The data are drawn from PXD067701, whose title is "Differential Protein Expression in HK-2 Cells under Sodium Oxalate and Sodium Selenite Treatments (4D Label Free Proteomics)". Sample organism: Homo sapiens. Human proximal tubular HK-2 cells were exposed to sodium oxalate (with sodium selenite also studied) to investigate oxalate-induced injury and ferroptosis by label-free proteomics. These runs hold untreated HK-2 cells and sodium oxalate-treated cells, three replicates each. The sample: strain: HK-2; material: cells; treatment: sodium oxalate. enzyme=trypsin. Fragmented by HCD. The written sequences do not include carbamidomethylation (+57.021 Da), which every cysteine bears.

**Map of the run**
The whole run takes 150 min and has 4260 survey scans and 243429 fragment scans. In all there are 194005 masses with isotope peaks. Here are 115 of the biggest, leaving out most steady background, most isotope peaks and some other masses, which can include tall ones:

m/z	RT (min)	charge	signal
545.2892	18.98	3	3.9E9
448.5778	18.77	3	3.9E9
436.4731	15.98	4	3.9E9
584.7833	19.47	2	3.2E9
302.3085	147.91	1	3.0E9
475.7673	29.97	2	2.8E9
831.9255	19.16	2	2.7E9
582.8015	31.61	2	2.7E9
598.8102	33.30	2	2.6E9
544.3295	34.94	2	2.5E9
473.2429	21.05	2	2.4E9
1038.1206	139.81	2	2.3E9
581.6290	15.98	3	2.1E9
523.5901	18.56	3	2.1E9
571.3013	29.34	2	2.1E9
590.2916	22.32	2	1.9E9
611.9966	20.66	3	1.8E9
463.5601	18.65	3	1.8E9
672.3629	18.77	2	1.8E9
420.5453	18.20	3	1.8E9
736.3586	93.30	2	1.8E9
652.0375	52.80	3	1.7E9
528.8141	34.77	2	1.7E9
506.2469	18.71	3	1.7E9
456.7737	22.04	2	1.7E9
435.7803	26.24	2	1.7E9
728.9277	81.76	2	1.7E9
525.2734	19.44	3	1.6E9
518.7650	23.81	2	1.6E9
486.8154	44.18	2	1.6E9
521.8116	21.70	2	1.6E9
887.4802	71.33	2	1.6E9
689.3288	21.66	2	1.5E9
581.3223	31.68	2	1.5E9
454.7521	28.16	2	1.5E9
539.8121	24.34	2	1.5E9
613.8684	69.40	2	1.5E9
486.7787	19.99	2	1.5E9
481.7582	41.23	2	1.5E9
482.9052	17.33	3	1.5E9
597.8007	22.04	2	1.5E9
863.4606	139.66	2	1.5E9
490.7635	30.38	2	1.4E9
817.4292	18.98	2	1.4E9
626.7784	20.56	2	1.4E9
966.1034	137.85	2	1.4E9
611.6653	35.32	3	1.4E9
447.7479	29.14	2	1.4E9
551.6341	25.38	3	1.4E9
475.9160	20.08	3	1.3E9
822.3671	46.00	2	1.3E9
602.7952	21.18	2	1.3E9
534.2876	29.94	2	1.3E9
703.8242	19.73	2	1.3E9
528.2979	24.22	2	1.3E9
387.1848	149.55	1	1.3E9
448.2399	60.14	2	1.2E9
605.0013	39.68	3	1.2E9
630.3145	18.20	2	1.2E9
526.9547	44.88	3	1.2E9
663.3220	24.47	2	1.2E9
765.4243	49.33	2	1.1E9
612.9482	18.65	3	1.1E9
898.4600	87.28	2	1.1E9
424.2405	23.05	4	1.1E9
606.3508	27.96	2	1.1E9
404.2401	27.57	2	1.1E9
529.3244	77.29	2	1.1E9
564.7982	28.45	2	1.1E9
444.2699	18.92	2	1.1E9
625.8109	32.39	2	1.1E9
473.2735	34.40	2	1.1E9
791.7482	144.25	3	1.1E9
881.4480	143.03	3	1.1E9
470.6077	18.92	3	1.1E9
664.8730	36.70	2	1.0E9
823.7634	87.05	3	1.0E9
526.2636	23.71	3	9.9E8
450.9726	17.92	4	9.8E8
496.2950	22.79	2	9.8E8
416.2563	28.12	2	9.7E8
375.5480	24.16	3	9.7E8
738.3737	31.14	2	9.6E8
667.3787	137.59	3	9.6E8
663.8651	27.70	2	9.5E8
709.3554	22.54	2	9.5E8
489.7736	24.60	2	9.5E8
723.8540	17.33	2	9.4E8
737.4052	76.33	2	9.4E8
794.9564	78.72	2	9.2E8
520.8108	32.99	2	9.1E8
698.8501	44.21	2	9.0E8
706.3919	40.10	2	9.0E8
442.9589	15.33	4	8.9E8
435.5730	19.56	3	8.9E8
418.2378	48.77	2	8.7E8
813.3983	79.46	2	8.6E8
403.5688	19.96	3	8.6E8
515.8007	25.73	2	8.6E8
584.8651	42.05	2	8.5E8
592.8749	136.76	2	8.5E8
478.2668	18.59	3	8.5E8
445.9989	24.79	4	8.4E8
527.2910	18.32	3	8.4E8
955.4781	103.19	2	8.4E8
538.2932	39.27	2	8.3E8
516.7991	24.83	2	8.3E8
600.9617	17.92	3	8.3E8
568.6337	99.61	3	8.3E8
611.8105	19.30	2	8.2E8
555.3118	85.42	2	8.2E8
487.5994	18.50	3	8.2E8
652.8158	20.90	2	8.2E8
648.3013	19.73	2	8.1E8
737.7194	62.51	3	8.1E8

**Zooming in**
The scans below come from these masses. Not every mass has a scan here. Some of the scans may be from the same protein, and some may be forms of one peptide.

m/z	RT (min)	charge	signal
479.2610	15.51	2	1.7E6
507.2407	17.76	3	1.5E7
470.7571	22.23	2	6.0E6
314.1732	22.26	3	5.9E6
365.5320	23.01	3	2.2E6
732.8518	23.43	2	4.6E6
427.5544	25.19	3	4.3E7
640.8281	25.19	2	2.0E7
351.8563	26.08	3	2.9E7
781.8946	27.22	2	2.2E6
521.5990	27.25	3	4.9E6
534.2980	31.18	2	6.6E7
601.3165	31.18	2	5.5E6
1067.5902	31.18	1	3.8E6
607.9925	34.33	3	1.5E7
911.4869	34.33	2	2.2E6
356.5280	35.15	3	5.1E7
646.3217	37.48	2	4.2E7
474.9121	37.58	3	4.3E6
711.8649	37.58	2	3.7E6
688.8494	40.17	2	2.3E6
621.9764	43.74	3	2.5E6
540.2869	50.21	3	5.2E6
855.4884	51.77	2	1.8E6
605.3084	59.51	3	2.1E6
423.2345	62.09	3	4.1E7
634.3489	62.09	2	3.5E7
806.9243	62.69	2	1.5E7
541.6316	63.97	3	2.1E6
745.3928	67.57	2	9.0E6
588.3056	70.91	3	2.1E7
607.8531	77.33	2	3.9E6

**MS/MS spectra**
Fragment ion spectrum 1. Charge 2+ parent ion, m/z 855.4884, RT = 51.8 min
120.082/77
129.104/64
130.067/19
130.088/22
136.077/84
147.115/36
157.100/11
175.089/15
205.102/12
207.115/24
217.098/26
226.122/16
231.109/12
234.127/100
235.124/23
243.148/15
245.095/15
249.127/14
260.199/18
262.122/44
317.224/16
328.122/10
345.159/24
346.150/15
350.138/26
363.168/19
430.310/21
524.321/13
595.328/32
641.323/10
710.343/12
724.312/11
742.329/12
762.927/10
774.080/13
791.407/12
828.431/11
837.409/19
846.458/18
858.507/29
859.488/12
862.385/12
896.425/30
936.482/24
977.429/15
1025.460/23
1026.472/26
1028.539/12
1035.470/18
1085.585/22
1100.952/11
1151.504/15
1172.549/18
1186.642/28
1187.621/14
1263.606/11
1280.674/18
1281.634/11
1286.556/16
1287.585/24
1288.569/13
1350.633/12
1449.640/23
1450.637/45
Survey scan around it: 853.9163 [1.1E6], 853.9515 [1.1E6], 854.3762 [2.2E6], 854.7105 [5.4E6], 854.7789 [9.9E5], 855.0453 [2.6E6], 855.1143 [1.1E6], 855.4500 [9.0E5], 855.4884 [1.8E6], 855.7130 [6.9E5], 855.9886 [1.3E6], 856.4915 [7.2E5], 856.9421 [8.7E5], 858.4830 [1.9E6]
Peak identities:
- y1-H2O, 129.104
- y1-NH3, 130.088
- y1, 147.115
- y2, 260.199
- y3, 317.224
- y4, 430.310
- b5, 524.321
- y15^2+, 762.927
- precursor-H2O^2+, 846.458
- y11, 1085.585
- y12, 1186.642
- b13-NH3, 1263.606
- b13, 1280.674
Putative IDs:
1. KGPQITGPSLEGDLGLK (90%)
From: Neuroblast differentiation-associated protein AHNAK (AHNAK, Q09666)

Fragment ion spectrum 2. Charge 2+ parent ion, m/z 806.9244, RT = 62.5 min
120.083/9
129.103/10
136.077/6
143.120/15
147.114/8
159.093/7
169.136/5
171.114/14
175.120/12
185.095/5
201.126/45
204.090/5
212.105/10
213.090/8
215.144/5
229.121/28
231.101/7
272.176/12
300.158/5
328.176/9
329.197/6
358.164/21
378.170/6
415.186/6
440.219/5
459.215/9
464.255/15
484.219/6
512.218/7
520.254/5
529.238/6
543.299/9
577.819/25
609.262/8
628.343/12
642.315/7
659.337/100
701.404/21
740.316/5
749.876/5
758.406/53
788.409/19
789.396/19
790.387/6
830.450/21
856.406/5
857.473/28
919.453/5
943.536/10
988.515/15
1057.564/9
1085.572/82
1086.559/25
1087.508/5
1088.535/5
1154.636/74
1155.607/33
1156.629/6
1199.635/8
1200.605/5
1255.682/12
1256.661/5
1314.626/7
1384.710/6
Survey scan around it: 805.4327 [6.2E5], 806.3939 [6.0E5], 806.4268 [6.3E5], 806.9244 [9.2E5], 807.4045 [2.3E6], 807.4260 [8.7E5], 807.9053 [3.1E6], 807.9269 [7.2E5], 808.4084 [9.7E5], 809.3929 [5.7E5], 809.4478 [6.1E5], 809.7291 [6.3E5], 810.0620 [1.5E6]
Peak identities:
- y1, 175.120
- a2, 201.126
- b2, 229.121
- y2, 272.176
- internal LEG, 300.158
- y3, 329.197
- b3, 358.164
- b4, 459.215
- y11^2+, 577.819
- y12^2+, 628.343
- y7, 701.404
- y8, 830.450
- y9, 943.536
- y10, 1057.564
- y11, 1154.636
- y12, 1255.682
- y13, 1384.710
Putative IDs:
1. DIETPNLEGTLTGPR (99%)
From: Neuroblast differentiation-associated protein AHNAK (AHNAK, Q09666)

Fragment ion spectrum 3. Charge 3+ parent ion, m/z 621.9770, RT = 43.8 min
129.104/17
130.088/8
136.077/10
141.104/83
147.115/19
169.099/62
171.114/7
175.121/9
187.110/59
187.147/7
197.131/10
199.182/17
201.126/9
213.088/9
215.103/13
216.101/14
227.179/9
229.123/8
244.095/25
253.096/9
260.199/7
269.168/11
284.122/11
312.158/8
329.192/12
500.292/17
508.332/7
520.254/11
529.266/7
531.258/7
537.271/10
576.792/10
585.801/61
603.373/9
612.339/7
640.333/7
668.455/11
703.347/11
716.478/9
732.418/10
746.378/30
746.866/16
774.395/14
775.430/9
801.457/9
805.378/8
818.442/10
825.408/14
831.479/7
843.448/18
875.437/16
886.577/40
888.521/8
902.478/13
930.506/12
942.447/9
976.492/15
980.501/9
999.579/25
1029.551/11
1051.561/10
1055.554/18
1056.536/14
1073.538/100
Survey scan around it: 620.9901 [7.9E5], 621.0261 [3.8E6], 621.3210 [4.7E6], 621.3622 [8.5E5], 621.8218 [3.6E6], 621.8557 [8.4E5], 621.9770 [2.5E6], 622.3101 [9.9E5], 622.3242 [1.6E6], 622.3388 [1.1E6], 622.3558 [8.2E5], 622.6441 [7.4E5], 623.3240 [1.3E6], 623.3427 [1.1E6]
Peak identities:
- y1-H2O, 129.104
- y1-NH3, 130.088
- y1, 147.115
- a2, 187.110
- b2, 215.103
- y2, 260.199
- b3-H2O, 284.122
- y11^2+, 640.333
- y13^2+, 746.378
- y15^2+, 825.408
- y7, 843.448
- y8, 980.501
- y9, 1051.561
Putative IDs:
1. DVSAPDVEAHGPEWNLK (90%)
From: Neuroblast differentiation-associated protein AHNAK (AHNAK, Q09666)

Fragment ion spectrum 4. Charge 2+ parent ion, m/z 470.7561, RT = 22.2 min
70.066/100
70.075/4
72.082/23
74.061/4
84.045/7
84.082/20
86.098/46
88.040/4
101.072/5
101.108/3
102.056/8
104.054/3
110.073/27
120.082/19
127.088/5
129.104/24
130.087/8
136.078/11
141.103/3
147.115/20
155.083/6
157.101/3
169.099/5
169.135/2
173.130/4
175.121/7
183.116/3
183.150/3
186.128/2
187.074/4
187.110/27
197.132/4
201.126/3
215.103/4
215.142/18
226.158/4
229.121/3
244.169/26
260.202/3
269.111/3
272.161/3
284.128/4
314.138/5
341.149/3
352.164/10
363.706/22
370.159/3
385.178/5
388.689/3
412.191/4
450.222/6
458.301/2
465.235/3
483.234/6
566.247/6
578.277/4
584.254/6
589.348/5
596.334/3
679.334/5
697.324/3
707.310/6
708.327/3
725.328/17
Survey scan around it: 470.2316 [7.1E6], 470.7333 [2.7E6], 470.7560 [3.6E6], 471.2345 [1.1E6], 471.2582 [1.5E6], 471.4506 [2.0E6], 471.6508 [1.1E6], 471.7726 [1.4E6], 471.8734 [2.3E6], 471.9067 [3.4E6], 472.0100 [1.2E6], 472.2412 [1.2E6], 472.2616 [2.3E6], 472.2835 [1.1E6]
Peak identities:
- imm. P, 70.066
- imm. V, 72.082
- imm. T, 74.061
- imm. K-NH3, 84.082
- imm. L/I, 86.098
- a1, 88.040
- imm. K, 101.108
- imm. M, 104.054
- imm. H, 110.073
- y1-H2O, 129.104
- y1-NH3, 130.087
- y1, 147.115
- a2, 187.110
- internal TL-H2O, 197.132
- b2, 215.103
- internal TL, 215.142
- y2-H2O, 226.158
- y2, 244.169
- internal HM, 269.111
- b3, 352.164
- y6^2+, 363.706
- internal HMT, 370.159
- b7-H2O^2+, 388.689
- y4, 458.301
- b5-H2O, 566.247
- b5, 584.254
- y5, 589.348
- b6-H2O, 679.334
Putative IDs:
1. DVHMTLPK (99%)
From: Neuroblast differentiation-associated protein AHNAK (AHNAK, Q09666)

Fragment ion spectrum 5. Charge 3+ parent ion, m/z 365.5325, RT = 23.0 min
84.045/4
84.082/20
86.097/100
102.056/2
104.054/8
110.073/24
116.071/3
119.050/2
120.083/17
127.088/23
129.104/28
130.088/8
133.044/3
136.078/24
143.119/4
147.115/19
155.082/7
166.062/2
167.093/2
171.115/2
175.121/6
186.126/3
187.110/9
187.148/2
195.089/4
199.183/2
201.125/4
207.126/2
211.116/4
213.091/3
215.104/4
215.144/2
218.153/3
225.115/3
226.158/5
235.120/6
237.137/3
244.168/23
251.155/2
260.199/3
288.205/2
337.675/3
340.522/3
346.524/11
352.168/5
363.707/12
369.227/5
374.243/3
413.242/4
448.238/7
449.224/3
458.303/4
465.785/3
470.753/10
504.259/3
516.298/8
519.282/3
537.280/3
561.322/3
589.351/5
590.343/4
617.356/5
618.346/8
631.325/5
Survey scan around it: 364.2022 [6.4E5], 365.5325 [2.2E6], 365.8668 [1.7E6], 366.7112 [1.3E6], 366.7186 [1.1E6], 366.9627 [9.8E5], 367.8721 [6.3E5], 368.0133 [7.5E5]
Compared with scan 4, this peptide measures about 154.08 Da heavier. Shared peaks include that scan's y1, y2, y4, y5 and y6^2+.
Peak identities:
- imm. K-NH3, 84.082
- imm. L/I, 86.097
- imm. M, 104.054
- imm. H, 110.073
- a2, 127.088
- y1-H2O, 129.104
- y1-NH3, 130.088
- y1, 147.115
- b2, 155.082
- internal DV-CO, 187.110
- internal PD, 213.091
- internal DV, 215.104
- y2-H2O, 226.158
- internal VH, 237.137
- y2, 244.168
- y9^3+, 346.524
- internal DVH, 352.168
- y6^2+, 363.707
- y7^2+, 413.242
- y4, 458.303
- y8^2+, 470.753
- y9^2+, 519.282
- y5, 589.351
Putative IDs:
1. GPDVHMTLPK (99%)
From: Neuroblast differentiation-associated protein AHNAK (AHNAK, Q09666)

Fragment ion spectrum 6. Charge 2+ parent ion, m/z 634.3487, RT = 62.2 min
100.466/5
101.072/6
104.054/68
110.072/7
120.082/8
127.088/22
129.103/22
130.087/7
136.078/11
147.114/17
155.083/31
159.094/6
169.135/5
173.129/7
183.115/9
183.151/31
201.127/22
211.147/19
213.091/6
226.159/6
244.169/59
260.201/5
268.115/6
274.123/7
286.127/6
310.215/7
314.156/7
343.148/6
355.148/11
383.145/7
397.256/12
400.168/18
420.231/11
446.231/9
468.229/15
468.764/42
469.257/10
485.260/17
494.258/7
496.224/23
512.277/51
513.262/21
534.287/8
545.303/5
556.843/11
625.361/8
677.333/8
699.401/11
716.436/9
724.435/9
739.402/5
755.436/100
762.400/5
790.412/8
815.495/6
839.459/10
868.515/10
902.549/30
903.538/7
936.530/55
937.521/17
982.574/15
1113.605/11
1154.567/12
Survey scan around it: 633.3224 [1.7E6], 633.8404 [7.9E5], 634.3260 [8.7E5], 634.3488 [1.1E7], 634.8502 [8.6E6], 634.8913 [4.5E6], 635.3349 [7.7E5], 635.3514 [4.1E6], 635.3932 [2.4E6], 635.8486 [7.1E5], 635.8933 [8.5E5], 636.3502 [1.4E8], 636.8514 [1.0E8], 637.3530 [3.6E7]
Peak identities:
- imm. M, 104.054
- imm. H, 110.072
- y1-H2O, 129.103
- y1-NH3, 130.087
- y1, 147.114
- a2, 173.129
- b2-H2O, 183.115
- b2, 201.127
- y2, 260.201
- b3-H2O, 314.156
- y3, 397.256
- y7^2+, 420.231
- y8^2+, 468.764
- y9^2+, 534.287
- y5, 625.361
- y6, 724.435
- y7, 839.459
- y8, 936.530
- y10, 1154.567
Putative IDs:
1. ISMPDVDLHLK (99%)
From: Neuroblast differentiation-associated protein AHNAK (AHNAK, Q09666)

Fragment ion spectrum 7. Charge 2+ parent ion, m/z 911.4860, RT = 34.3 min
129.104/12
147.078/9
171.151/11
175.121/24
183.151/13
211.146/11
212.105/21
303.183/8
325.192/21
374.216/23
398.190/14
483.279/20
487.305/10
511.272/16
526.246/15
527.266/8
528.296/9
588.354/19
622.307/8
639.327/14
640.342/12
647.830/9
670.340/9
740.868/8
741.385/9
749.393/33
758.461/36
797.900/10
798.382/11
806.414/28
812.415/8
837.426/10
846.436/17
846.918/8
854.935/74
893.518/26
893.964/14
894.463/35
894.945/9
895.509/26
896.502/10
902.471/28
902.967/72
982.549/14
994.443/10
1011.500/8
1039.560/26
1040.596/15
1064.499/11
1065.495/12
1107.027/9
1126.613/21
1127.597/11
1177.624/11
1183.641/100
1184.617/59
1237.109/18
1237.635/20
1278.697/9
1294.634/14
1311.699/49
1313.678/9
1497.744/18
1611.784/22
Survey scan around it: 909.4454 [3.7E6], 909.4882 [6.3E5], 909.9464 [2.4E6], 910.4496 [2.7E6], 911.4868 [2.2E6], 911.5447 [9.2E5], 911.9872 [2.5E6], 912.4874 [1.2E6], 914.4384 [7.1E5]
Peak identities:
- y1, 175.121
- a2, 183.151
- b2, 211.146
- internal PN, 212.105
- y2, 303.183
- b3, 325.192
- y3, 374.216
- internal PNW, 398.190
- a4, 483.279
- y4, 487.305
- b4, 511.272
- internal PNWQ, 526.246
- y5, 588.354
- b5-NH3, 622.307
- b5, 639.327
- y13-NH3^2+, 647.830
- y14-NH3^2+, 740.868
- y14^2+, 749.393
- y7, 758.461
- y15-NH3^2+, 797.900
- y15^2+, 806.414
- y16-NH3^2+, 846.436
- y16^2+, 854.935
- y8, 895.509
- precursor-H2O^2+, 902.471
- precursor-NH3^2+, 902.967
- y9, 982.549
- y10, 1039.560
- b10, 1064.499
- b10 M+1, 1065.495
- y11, 1126.613
- y12, 1183.641
- y13-NH3, 1294.634
- y13, 1311.699
- y14, 1497.744
- y15, 1611.784
Putative IDs:
1. LPNWQGSGSHGLTIAQR (99%)
From: Neuroblast differentiation-associated protein AHNAK (AHNAK, Q09666)

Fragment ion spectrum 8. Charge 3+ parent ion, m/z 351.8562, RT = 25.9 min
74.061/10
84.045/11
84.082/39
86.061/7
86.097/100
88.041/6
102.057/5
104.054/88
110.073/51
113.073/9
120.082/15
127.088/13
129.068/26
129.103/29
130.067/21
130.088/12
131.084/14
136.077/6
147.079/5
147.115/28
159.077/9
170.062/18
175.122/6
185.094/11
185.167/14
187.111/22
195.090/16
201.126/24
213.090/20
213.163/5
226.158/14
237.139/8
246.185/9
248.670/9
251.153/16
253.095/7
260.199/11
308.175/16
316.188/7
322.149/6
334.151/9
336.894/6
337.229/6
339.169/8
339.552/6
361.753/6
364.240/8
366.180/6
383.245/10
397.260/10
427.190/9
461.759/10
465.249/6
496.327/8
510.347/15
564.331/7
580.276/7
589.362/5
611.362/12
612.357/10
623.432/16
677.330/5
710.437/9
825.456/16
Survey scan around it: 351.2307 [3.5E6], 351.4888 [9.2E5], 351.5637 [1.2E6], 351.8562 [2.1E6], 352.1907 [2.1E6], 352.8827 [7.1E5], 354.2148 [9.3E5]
Peak identities:
- y1^2+, 74.061
- imm. K-NH3, 84.082
- imm. L/I, 86.097
- imm. D, 88.041
- imm. M, 104.054
- imm. H, 110.073
- y1-H2O, 129.103
- y1-NH3, 130.088
- y1, 147.115
- y2, 246.185
- y4^2+, 248.670
- y8^3+, 308.175
- internal DLH, 366.180
- y3, 383.245
- internal PDVD, 427.190
- y8^2+, 461.759
- internal VDLH, 465.249
- y4, 496.327
- y5, 611.362
- y6, 710.437
- y7, 825.456
Putative IDs:
1. MPDVDLHVK (99%)
From: Neuroblast differentiation-associated protein AHNAK (AHNAK, Q09666)

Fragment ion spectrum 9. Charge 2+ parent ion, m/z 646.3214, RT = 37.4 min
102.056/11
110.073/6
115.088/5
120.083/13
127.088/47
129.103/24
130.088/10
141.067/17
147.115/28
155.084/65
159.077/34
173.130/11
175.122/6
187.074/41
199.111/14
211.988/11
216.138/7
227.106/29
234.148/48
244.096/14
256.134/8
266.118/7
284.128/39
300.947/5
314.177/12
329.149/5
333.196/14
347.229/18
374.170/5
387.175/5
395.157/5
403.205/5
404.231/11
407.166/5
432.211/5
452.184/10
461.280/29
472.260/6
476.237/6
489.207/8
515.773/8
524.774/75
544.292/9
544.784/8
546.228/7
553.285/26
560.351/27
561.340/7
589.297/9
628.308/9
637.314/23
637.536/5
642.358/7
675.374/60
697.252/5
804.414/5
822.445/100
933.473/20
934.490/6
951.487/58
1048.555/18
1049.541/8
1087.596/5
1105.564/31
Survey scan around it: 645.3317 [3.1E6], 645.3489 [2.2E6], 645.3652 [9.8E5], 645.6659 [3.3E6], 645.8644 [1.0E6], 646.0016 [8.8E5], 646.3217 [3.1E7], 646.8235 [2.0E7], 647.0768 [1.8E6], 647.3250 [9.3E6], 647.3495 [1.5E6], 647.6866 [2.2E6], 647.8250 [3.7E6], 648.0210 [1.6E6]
Peak identities:
- imm. E, 102.056
- imm. F, 120.083
- internal GP-CO, 127.088
- y1-H2O, 129.103
- y1-NH3, 130.088
- y1, 147.115
- internal GP, 155.084
- a2, 159.077
- b2, 187.074
- internal PE-CO, 199.111
- y2-H2O, 216.138
- internal PE, 227.106
- y2, 234.148
- b3, 244.096
- internal EGP-H2O, 266.118
- internal EGP, 284.128
- internal DVN, 329.149
- y3, 347.229
- b5-H2O, 452.184
- y4, 461.280
- internal PEFD, 489.207
- y9-H2O^2+, 515.773
- y9^2+, 524.774
- y10^2+, 553.285
- y5, 560.351
- precursor-H2O^2+, 637.314
- y6, 675.374
- y7, 822.445
- y8-H2O, 933.473
- y8, 951.487
- y9, 1048.555
- y10, 1105.564
Putative IDs:
1. GEGPEFDVNLSK (99%)
From: Neuroblast differentiation-associated protein AHNAK (AHNAK, Q09666)

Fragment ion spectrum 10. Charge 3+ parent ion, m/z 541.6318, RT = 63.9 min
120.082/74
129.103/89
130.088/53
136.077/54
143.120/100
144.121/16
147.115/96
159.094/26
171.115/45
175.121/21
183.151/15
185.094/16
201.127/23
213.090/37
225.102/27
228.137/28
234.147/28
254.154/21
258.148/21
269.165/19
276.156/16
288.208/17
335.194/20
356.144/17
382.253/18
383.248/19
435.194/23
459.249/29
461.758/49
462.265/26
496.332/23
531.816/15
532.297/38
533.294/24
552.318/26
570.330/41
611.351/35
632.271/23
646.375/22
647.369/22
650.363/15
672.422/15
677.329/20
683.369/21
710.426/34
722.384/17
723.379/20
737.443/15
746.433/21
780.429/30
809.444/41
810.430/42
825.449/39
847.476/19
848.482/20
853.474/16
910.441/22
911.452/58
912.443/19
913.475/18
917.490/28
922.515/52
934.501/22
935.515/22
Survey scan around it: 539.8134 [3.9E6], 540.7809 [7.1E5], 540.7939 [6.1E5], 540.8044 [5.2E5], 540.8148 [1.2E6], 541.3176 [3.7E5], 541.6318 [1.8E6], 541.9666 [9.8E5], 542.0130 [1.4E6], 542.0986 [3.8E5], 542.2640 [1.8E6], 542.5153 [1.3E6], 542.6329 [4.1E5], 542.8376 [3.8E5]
Against scan 8, the neutral mass is about 569.33 Da heavier. Shared peaks include scan 8's y1, y3, y4, y5, y6, y7 and y8^2+.
Peak identities:
- y1-H2O, 129.103
- y1-NH3, 130.088
- y1, 147.115
- y3, 383.248
- y8^2+, 461.758
- y4, 496.332
- b5-H2O, 552.318
- b5, 570.330
- y5, 611.351
- internal PDVDLH, 677.329
- b6-H2O, 683.369
- y6, 710.426
- b7-H2O, 780.429
- y7, 825.449
- y8, 922.515
Putative IDs:
1. [Carbamyl]-TPKISMPDVDLHVK (85%)
2. anything else (15%)
From: Neuroblast differentiation-associated protein AHNAK (AHNAK, Q09666)

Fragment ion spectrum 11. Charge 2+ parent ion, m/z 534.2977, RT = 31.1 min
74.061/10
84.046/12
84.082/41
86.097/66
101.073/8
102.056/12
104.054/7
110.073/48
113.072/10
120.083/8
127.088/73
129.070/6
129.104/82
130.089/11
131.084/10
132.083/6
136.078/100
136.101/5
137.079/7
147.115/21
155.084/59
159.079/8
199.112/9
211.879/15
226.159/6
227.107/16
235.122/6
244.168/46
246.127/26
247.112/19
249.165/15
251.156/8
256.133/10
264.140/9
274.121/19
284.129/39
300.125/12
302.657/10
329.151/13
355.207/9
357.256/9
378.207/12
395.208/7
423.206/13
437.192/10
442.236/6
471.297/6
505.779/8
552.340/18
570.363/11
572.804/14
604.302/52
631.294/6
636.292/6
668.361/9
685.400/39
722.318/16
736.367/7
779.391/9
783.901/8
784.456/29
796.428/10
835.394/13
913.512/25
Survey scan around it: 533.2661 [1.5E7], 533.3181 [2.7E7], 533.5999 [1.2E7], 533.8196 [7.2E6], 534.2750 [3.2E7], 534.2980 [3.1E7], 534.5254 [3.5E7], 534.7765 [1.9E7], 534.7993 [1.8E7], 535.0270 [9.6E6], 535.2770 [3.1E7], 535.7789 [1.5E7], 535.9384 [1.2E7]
Peak identities:
- imm. E-H2O, 84.046
- imm. K-NH3, 84.082
- imm. L/I, 86.097
- imm. E, 102.056
- a2, 127.088
- y1-H2O, 129.104
- y1-NH3, 130.089
- y1, 147.115
- b2, 155.084
- y2-H2O, 226.159
- y2, 244.168
- a3, 256.133
- b3, 284.129
- internal DVN, 329.151
- y3, 357.256
- internal DVNL, 442.236
- y4, 471.297
- y9^2+, 505.779
- y5, 570.363
- y6-NH3, 668.361
- y6, 685.400
- y7, 784.456
- y8, 913.512
Putative IDs:
1. GPEVDVNLPK (99%)
From: Neuroblast differentiation-associated protein AHNAK (AHNAK, Q09666)

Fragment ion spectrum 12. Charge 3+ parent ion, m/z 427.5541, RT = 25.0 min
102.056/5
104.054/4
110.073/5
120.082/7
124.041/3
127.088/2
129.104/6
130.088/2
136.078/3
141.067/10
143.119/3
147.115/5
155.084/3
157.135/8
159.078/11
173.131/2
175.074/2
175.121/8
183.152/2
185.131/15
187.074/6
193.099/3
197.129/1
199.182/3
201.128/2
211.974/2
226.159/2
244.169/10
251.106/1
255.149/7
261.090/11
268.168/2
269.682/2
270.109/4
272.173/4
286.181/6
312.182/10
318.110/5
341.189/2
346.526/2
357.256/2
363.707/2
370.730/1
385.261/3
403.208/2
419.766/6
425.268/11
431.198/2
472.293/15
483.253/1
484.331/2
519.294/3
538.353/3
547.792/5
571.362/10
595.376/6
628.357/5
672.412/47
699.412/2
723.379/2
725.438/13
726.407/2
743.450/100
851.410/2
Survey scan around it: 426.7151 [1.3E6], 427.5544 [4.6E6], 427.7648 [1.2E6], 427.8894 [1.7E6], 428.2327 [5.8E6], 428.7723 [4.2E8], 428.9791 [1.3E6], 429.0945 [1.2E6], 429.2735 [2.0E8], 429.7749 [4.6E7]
Compared with scan 5, this peptide measures about 186.06 Da heavier. The peaks in common include that scan's y1, y2, y6^2+ and y9^3+.
Peak identities:
- imm. E, 102.056
- imm. M, 104.054
- imm. H, 110.073
- y1-H2O, 129.104
- y1-NH3, 130.088
- y1, 147.115
- a2, 159.078
- b2, 187.074
- y2-H2O, 226.159
- y2, 244.169
- y9^3+, 346.526
- y3, 357.256
- y6^2+, 363.707
- y10^2+, 547.792
- y6, 726.407
Putative IDs:
1. GEGPDVHMTLPK (90%)
From: Neuroblast differentiation-associated protein AHNAK (AHNAK, Q09666)

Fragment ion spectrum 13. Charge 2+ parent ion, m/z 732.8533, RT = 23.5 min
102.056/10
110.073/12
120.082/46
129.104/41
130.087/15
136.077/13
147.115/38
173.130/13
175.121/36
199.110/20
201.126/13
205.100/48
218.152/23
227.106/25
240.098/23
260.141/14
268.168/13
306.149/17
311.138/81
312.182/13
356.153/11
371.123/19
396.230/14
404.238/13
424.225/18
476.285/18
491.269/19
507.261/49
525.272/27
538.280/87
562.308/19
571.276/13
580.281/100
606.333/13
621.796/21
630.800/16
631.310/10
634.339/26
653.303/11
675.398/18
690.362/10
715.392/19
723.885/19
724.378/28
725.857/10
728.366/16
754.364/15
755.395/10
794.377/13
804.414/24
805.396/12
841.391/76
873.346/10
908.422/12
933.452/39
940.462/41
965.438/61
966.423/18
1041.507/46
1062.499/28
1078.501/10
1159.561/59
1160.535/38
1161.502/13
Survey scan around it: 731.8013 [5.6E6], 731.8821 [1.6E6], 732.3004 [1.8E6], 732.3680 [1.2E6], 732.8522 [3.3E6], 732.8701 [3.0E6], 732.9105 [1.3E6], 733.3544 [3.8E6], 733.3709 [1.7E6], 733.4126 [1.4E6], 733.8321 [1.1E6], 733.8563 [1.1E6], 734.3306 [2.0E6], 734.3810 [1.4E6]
Peak identities:
- imm. E, 102.056
- imm. F, 120.082
- y1-H2O, 129.104
- y1-NH3, 130.087
- y1, 147.115
- y2-NH3, 201.126
- b2, 205.100
- y2, 218.152
- b3, 306.149
- internal PEE, 356.153
- y3, 404.238
- y4, 491.269
- y5, 562.308
- y10-H2O^2+, 571.276
- y10^2+, 580.281
- y11-H2O^2+, 621.796
- y11^2+, 630.800
- y6, 690.362
- y7, 804.414
- y8, 933.452
- y9, 1062.499
- y10, 1159.561
Putative IDs:
1. FGTPEENQASWAK (99%)
From: Jupiter microtubule associated homolog 1 (JPT1, Q9UK76)

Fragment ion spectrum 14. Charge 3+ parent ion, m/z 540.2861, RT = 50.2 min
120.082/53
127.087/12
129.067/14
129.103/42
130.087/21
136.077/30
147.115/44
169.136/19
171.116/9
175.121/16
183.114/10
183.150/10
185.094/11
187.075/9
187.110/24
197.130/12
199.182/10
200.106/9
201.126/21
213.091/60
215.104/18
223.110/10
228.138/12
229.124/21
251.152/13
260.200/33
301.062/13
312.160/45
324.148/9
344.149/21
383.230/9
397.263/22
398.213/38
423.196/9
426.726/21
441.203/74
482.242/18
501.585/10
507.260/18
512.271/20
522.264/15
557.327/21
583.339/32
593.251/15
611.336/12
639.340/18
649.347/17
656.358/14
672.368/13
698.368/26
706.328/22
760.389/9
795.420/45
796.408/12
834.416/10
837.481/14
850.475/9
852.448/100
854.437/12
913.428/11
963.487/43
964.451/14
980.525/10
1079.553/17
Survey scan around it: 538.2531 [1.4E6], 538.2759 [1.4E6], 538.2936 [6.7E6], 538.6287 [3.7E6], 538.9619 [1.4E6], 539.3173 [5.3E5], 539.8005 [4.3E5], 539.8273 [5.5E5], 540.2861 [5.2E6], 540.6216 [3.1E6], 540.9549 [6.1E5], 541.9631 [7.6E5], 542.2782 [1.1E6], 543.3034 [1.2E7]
Peak identities:
- y1-H2O, 129.103
- y1-NH3, 130.087
- y1, 147.115
- a2, 169.136
- internal PD-CO, 185.094
- internal DV-CO, 187.110
- b2, 197.130
- internal PD, 213.091
- internal DV, 215.104
- internal VQ, 228.138
- internal HL, 251.152
- y2, 260.200
- b3, 312.160
- internal WH, 324.148
- internal DVE, 344.149
- y3, 397.263
- y6^2+, 398.213
- y7^2+, 426.726
- internal PDVE, 441.203
- y8-NH3^2+, 482.242
- y13^3+, 507.260
- b5-H2O, 522.264
- y4, 583.339
- b6, 639.340
- y5, 698.368
- y13^2+, 760.389
- y6, 795.420
- y7, 852.448
- y8-NH3, 963.487
- y9, 1079.553
Putative IDs:
1. VPDVEVQGPDWHLK (99%)
From: Neuroblast differentiation-associated protein AHNAK (AHNAK, Q09666)

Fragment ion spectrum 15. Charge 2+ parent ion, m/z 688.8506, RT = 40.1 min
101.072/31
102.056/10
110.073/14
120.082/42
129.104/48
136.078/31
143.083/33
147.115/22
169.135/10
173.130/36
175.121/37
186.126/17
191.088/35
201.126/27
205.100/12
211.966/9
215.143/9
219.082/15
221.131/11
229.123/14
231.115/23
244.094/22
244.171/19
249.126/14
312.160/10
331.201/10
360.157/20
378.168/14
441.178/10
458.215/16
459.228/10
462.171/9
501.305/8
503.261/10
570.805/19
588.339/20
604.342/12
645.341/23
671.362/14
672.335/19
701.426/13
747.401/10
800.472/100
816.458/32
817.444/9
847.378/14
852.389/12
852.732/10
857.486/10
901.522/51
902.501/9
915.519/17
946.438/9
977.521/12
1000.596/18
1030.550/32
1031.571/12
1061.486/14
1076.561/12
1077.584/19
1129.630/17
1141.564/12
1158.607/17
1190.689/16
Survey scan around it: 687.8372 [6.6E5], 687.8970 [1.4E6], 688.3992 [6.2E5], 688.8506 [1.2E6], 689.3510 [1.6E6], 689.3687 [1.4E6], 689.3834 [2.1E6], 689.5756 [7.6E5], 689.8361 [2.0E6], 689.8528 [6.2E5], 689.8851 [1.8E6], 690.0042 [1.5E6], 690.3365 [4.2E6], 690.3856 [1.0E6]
Peak identities:
- imm. Q, 101.072
- y1-H2O, 129.104
- y1, 147.115
- a2, 191.088
- b2, 219.082
- y2, 244.171
- y3, 331.201
- b4, 462.171
- y5, 501.305
- y11-H2O^2+, 570.805
- y6, 588.339
- y12^2+, 645.341
- y7, 701.426
- y8, 816.458
- y9, 915.519
- y10, 1030.550
- y11-NH3, 1141.564
- y11, 1158.607
Putative IDs:
1. SMQDVDLSLGSPK (99%)
From: Neuroblast differentiation-associated protein AHNAK (AHNAK, Q09666)

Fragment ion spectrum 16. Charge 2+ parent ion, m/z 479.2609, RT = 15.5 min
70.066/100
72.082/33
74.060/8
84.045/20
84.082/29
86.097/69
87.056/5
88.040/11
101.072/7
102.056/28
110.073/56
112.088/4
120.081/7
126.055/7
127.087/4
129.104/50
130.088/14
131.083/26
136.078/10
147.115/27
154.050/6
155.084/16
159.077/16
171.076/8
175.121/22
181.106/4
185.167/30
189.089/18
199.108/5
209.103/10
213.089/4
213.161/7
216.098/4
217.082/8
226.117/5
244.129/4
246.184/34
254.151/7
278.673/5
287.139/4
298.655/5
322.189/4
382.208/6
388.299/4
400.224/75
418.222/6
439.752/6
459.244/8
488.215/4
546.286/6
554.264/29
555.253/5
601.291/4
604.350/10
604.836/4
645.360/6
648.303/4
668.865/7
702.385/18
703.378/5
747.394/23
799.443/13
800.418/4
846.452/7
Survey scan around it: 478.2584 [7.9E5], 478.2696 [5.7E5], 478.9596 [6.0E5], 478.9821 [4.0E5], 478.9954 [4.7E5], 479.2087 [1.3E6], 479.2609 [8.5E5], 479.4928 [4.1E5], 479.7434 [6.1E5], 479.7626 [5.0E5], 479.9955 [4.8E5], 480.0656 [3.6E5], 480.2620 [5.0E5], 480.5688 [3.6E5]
Peak identities:
- imm. P, 70.066
- imm. V, 72.082
- imm. Q-NH3, 84.045
- imm. K-NH3, 84.082
- imm. D, 88.040
- imm. Q, 101.072
- y1-H2O, 129.104
- y1-NH3, 130.088
- a2, 131.083
- y1, 147.115
- b2, 159.077
- y2, 246.184
- internal PGV, 254.151
- y8^2+, 400.224
- y4, 418.222
- y5, 546.286
- internal PGVQGD, 554.264
- y6, 645.360
- y7, 702.385
- y8, 799.443
Putative IDs:
1. SAPGVQGDVK (99%)
From: Neuroblast differentiation-associated protein AHNAK (AHNAK, Q09666)

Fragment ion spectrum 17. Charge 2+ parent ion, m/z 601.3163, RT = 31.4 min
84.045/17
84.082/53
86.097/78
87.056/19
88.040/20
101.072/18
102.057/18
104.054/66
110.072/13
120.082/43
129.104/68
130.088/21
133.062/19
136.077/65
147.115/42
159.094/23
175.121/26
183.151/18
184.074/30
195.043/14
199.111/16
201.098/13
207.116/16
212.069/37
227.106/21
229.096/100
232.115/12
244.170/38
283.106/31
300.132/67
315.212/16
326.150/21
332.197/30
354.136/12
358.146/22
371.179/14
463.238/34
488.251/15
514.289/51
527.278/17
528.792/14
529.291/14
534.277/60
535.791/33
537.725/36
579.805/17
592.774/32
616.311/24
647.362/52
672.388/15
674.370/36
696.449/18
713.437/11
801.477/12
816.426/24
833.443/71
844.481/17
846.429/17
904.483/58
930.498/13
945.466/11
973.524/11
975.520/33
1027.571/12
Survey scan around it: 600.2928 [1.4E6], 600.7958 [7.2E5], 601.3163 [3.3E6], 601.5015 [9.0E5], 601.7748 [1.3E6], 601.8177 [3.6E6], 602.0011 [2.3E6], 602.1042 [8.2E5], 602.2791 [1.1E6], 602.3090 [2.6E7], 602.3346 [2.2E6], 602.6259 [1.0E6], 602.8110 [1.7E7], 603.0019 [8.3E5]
Peak identities:
- imm. E-H2O, 84.045
- imm. K-NH3, 84.082
- imm. L/I, 86.097
- imm. N, 87.056
- imm. E, 102.057
- imm. M, 104.054
- y1-H2O, 129.104
- y1-NH3, 130.088
- y1, 147.115
- y2, 244.170
- y3, 315.212
- b3, 358.146
- y9-NH3^2+, 527.278
- y9^2+, 535.791
- y6, 713.437
- y7, 844.481
- y8, 973.524
Putative IDs:
1. MPEMNIK[Carbamyl]APK (75%)
2. anything else (25%)
From: Neuroblast differentiation-associated protein AHNAK (AHNAK, Q09666), if the peptide is right

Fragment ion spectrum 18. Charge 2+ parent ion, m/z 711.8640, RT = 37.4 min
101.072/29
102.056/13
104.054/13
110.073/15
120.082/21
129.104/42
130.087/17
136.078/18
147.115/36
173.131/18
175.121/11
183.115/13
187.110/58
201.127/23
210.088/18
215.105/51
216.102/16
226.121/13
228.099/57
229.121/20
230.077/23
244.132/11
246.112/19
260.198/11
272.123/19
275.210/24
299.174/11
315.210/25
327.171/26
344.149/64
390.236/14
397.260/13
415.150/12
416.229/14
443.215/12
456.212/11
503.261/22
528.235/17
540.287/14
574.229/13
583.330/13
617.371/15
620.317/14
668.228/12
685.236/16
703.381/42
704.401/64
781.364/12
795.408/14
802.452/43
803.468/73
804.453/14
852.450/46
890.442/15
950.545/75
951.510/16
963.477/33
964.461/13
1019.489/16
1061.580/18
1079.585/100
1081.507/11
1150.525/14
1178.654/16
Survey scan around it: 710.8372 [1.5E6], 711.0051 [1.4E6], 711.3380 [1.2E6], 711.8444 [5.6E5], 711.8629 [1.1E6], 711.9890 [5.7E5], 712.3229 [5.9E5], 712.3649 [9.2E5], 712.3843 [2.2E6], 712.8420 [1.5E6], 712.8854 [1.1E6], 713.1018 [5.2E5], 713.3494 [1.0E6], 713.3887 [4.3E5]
Compared with scan 14, the neutral mass is about 196.12 Da lighter. Recurring here: that scan's y1, y2, y3, y4, y6 and y7. Shifted by that mass: that scan's b6 to 443.215 (b4 here).
Peak identities:
- imm. Q, 101.072
- imm. E, 102.056
- imm. H, 110.073
- y1-H2O, 129.104
- y1-NH3, 130.087
- y1, 147.115
- a2, 187.110
- b2, 215.105
- y2, 260.198
- b3, 344.149
- y3, 397.260
- b4, 443.215
- y9^2+, 540.287
- y4, 583.330
- y6, 795.408
- y7, 852.450
- y8-NH3, 963.477
- y9-H2O, 1061.580
- y9, 1079.585
Putative IDs:
1. DVEVQGPDWHLK (99%)
From: Neuroblast differentiation-associated protein AHNAK (AHNAK, Q09666)

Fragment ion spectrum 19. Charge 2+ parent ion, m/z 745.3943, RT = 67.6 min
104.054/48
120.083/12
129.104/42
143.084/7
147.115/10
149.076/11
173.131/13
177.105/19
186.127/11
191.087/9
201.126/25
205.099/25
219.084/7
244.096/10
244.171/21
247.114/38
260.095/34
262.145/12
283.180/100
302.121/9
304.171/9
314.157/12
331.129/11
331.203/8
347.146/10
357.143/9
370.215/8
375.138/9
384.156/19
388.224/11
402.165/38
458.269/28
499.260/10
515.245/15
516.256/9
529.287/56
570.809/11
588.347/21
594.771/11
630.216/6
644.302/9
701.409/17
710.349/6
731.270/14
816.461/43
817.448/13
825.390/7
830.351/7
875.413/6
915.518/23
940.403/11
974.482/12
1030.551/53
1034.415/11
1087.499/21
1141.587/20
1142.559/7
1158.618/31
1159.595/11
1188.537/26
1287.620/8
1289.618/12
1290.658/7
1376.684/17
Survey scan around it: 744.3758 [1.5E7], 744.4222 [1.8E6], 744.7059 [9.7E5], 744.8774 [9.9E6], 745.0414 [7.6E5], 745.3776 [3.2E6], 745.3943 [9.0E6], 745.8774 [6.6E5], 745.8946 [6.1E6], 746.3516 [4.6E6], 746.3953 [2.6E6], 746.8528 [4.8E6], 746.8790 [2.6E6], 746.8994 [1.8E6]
Relative to scan 15, the neutral mass is about 113.09 Da heavier. Shared peaks include scan 15's y1, y2, y3, y6, y8, y9, y10 and y11.
Peak identities:
- imm. M, 104.054
- y1-H2O, 129.104
- y1, 147.115
- a2, 173.131
- b2, 201.126
- y2, 244.171
- a3, 304.171
- b3-H2O, 314.157
- y3, 331.203
- y4-H2O, 370.215
- internal MQD, 375.138
- y4, 388.224
- y9^2+, 458.269
- y11-H2O^2+, 570.809
- y6, 588.347
- y8, 816.461
- y9, 915.518
- y10, 1030.551
- y11-NH3, 1141.587
- b11-NH3, 1142.559
- y11, 1158.618
- b11, 1159.595
- y13, 1376.684
Putative IDs:
1. ISMQDVDLSLGSPK (99%)
From: Neuroblast differentiation-associated protein AHNAK (AHNAK, Q09666)

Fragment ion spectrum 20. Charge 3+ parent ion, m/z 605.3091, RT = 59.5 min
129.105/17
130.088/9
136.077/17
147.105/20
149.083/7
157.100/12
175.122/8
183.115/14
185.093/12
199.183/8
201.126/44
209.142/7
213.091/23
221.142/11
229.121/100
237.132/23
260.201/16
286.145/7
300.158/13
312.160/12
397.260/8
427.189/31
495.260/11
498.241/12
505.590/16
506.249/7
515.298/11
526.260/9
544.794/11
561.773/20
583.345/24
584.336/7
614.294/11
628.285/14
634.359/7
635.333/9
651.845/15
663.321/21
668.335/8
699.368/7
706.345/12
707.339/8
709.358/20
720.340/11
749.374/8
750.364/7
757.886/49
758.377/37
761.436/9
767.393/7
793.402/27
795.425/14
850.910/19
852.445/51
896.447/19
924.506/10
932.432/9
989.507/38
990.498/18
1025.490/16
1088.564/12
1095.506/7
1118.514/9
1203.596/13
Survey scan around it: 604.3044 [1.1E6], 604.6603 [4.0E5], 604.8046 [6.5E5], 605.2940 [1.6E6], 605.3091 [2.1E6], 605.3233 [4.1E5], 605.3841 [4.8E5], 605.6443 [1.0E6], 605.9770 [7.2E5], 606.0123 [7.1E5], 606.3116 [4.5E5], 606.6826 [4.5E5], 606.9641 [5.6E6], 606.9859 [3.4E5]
Peak identities:
- y1-H2O, 129.105
- y1-NH3, 130.088
- internal PD-CO, 185.093
- a2, 201.126
- internal PD, 213.091
- b2, 229.121
- y2, 260.201
- b3, 300.158
- internal PDV, 312.160
- y3, 397.260
- internal PDVD, 427.189
- y8^2+, 495.260
- y13^3+, 505.590
- internal PDVDV, 526.260
- y9^2+, 544.794
- y4, 583.345
- y11^2+, 651.845
- internal PDVDVH, 663.321
- y12^2+, 709.358
- y13-NH3^2+, 749.374
- y13^2+, 757.886
- y14^2+, 793.402
- y6, 795.425
- y15^2+, 850.910
- y7, 852.445
- y8, 989.507
- y9, 1088.564
- y10, 1203.596
Putative IDs:
1. IDAPDVDVHGPDWHLK (99%)
From: Neuroblast differentiation-associated protein AHNAK (AHNAK, Q09666)

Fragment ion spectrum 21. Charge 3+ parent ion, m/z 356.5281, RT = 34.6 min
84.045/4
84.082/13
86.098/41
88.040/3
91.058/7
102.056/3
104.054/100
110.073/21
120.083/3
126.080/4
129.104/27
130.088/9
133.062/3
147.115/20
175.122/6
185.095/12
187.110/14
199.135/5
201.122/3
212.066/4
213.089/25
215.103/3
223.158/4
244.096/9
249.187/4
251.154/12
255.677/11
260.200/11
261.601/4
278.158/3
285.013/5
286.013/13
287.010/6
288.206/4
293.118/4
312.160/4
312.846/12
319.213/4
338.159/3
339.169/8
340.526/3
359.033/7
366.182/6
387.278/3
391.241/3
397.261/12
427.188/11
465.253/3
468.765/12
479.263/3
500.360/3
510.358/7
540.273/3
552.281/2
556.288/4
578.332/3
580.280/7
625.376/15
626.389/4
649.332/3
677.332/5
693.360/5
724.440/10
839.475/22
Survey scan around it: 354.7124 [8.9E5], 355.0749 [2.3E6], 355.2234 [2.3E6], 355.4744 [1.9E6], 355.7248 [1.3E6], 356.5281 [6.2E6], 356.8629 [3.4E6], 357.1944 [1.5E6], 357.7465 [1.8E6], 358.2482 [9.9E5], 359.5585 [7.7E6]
Compared with scan 6, this peptide measures about 200.12 Da lighter. Recurring here: scan 6's y1, y2, y3, y5, y6, y7 and y8^2+.
Peak identities:
- imm. K-NH3, 84.082
- imm. L/I, 86.098
- imm. D, 88.040
- imm. M, 104.054
- imm. H, 110.073
- y1-H2O, 129.104
- y1-NH3, 130.088
- y1, 147.115
- internal PD-CO, 185.095
- y3^2+, 199.135
- internal PD, 213.089
- internal LH-CO, 223.158
- internal LH, 251.154
- y4^2+, 255.677
- y2, 260.200
- internal PDV, 312.160
- y8^3+, 312.846
- internal DLH, 366.182
- y3, 397.261
- internal PDVD, 427.188
- internal VDLH, 465.253
- y8^2+, 468.765
- internal PDVDL, 540.273
- y5, 625.376
- internal PDVDLH, 677.332
- y6, 724.440
- y7, 839.475
Putative IDs:
1. MPDVDLHLK (99%)
From: Neuroblast differentiation-associated protein AHNAK (AHNAK, Q09666)

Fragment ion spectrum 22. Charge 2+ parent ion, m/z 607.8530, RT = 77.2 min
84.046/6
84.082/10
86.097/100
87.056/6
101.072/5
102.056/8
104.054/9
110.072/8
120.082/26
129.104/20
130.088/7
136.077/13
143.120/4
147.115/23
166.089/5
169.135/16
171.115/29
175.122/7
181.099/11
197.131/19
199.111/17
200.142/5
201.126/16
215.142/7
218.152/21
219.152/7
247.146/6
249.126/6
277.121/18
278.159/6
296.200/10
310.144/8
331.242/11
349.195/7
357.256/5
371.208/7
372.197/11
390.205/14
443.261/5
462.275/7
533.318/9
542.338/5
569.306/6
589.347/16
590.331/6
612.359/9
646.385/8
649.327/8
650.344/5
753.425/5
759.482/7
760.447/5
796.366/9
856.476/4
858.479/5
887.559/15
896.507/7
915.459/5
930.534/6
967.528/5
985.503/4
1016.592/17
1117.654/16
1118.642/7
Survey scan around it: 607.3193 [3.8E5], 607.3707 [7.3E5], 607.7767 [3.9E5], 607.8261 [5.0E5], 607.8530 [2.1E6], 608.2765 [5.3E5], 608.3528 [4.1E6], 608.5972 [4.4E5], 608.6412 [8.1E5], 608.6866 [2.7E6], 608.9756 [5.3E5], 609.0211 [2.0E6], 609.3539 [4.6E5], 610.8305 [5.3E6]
Peak identities:
- imm. E-H2O, 84.046
- imm. K-NH3, 84.082
- imm. L/I, 86.097
- imm. E, 102.056
- imm. M, 104.054
- y1-H2O, 129.104
- y1-NH3, 130.088
- y1, 147.115
- a2, 171.115
- b2-H2O, 181.099
- b2, 199.111
- y2, 278.159
- b3-H2O, 310.144
- y3, 349.195
- y4, 462.275
- y5, 533.318
- b6, 569.306
- b8, 753.425
- y7, 759.482
- y9, 887.559
- y10, 1016.592
- y11, 1117.654
Putative IDs:
1. PTEGALIALAMK (99%)
From: Calcium-transporting ATPase type 2C member 1 (ATP2C1, P98194)

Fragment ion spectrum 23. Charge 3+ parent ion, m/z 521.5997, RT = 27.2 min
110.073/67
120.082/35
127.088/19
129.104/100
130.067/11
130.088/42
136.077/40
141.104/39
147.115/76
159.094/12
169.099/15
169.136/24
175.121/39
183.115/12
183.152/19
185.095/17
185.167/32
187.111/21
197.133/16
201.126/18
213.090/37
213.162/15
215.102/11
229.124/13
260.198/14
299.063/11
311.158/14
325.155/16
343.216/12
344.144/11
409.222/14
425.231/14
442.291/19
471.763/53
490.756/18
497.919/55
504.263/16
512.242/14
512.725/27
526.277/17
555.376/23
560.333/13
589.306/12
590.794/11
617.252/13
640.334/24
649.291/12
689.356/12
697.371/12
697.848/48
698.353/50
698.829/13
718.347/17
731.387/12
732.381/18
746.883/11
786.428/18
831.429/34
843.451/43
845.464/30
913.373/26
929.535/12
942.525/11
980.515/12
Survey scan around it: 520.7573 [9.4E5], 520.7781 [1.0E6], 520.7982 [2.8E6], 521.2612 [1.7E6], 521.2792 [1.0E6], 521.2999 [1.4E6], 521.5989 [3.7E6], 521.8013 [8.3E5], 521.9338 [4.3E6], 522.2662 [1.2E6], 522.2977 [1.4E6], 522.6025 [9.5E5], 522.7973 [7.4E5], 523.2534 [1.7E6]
Compared with scan 3, this peptide measures about 301.13 Da lighter. Recurring here: scan 3's y1, y2, y7, y8 and y11^2+.
Peak identities:
- imm. H, 110.073
- y1-H2O, 129.104
- y1-NH3, 130.088
- a2, 141.104
- y1, 147.115
- imm. W, 159.094
- b2, 169.099
- y2, 260.198
- y8^2+, 490.756
- y13^3+, 497.919
- b5, 512.242
- y9^2+, 526.277
- y10^2+, 590.794
- y11^2+, 640.334
- y12^2+, 697.848
- y12^2+ M+1, 698.353
- y6, 786.428
- y7, 843.451
- y8, 980.515
Putative IDs:
1. APDVEAHGPEWNLK (99%)
From: Neuroblast differentiation-associated protein AHNAK (AHNAK, Q09666)

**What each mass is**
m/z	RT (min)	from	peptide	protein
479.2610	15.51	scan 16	SAPGVQGDVK	AHNAK
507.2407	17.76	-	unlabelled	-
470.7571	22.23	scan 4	DVHMTLPK	AHNAK
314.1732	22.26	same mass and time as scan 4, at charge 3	DVHMTLPK	AHNAK
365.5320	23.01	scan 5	GPDVHMTLPK	AHNAK
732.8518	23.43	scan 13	FGTPEENQASWAK	JPT1
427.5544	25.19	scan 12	GEGPDVHMTLPK	AHNAK
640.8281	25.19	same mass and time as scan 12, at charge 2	GEGPDVHMTLPK	AHNAK
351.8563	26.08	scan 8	MPDVDLHVK	AHNAK
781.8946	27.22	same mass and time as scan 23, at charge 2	APDVEAHGPEWNLK	AHNAK
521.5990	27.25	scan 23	APDVEAHGPEWNLK	AHNAK
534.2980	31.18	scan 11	GPEVDVNLPK	AHNAK
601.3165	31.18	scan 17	MPEMNIK[Carbamyl]APK (uncertain)	AHNAK, if the peptide is right
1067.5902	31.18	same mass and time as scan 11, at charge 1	GPEVDVNLPK	AHNAK
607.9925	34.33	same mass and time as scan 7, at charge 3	LPNWQGSGSHGLTIAQR	AHNAK
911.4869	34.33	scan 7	LPNWQGSGSHGLTIAQR	AHNAK
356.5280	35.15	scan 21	MPDVDLHLK	AHNAK
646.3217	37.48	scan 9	GEGPEFDVNLSK	AHNAK
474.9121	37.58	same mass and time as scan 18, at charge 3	DVEVQGPDWHLK	AHNAK
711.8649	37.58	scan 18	DVEVQGPDWHLK	AHNAK
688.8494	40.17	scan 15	SMQDVDLSLGSPK	AHNAK
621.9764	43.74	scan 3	DVSAPDVEAHGPEWNLK	AHNAK
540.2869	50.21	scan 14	VPDVEVQGPDWHLK	AHNAK
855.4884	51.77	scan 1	KGPQITGPSLEGDLGLK	AHNAK
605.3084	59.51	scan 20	IDAPDVDVHGPDWHLK	AHNAK
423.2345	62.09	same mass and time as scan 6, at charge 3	ISMPDVDLHLK	AHNAK
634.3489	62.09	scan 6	ISMPDVDLHLK	AHNAK
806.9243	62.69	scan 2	DIETPNLEGTLTGPR	AHNAK
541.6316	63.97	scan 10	[Carbamyl]-TPKISMPDVDLHVK	AHNAK
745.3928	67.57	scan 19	ISMQDVDLSLGSPK	AHNAK
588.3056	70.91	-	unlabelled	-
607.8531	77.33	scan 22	PTEGALIALAMK	ATP2C1

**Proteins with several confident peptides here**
- Scans 1, 2, 3, 4, 5, 6, 7, 8, 9, 10, 11, 12, 14, 15, 16, 18, 19, 20, 21 and 23: 20 peptides of Neuroblast differentiation-associated protein AHNAK (AHNAK, Q09666). These scans cover residues 12-28, 371-387, 500-513, 521-530, 542-556, 611-627, 643-654, 694-707, 733-748, 766-775, 818-828, 863-876 and 1013-1024 of its 5890 residues. Scan 17 may belong here too.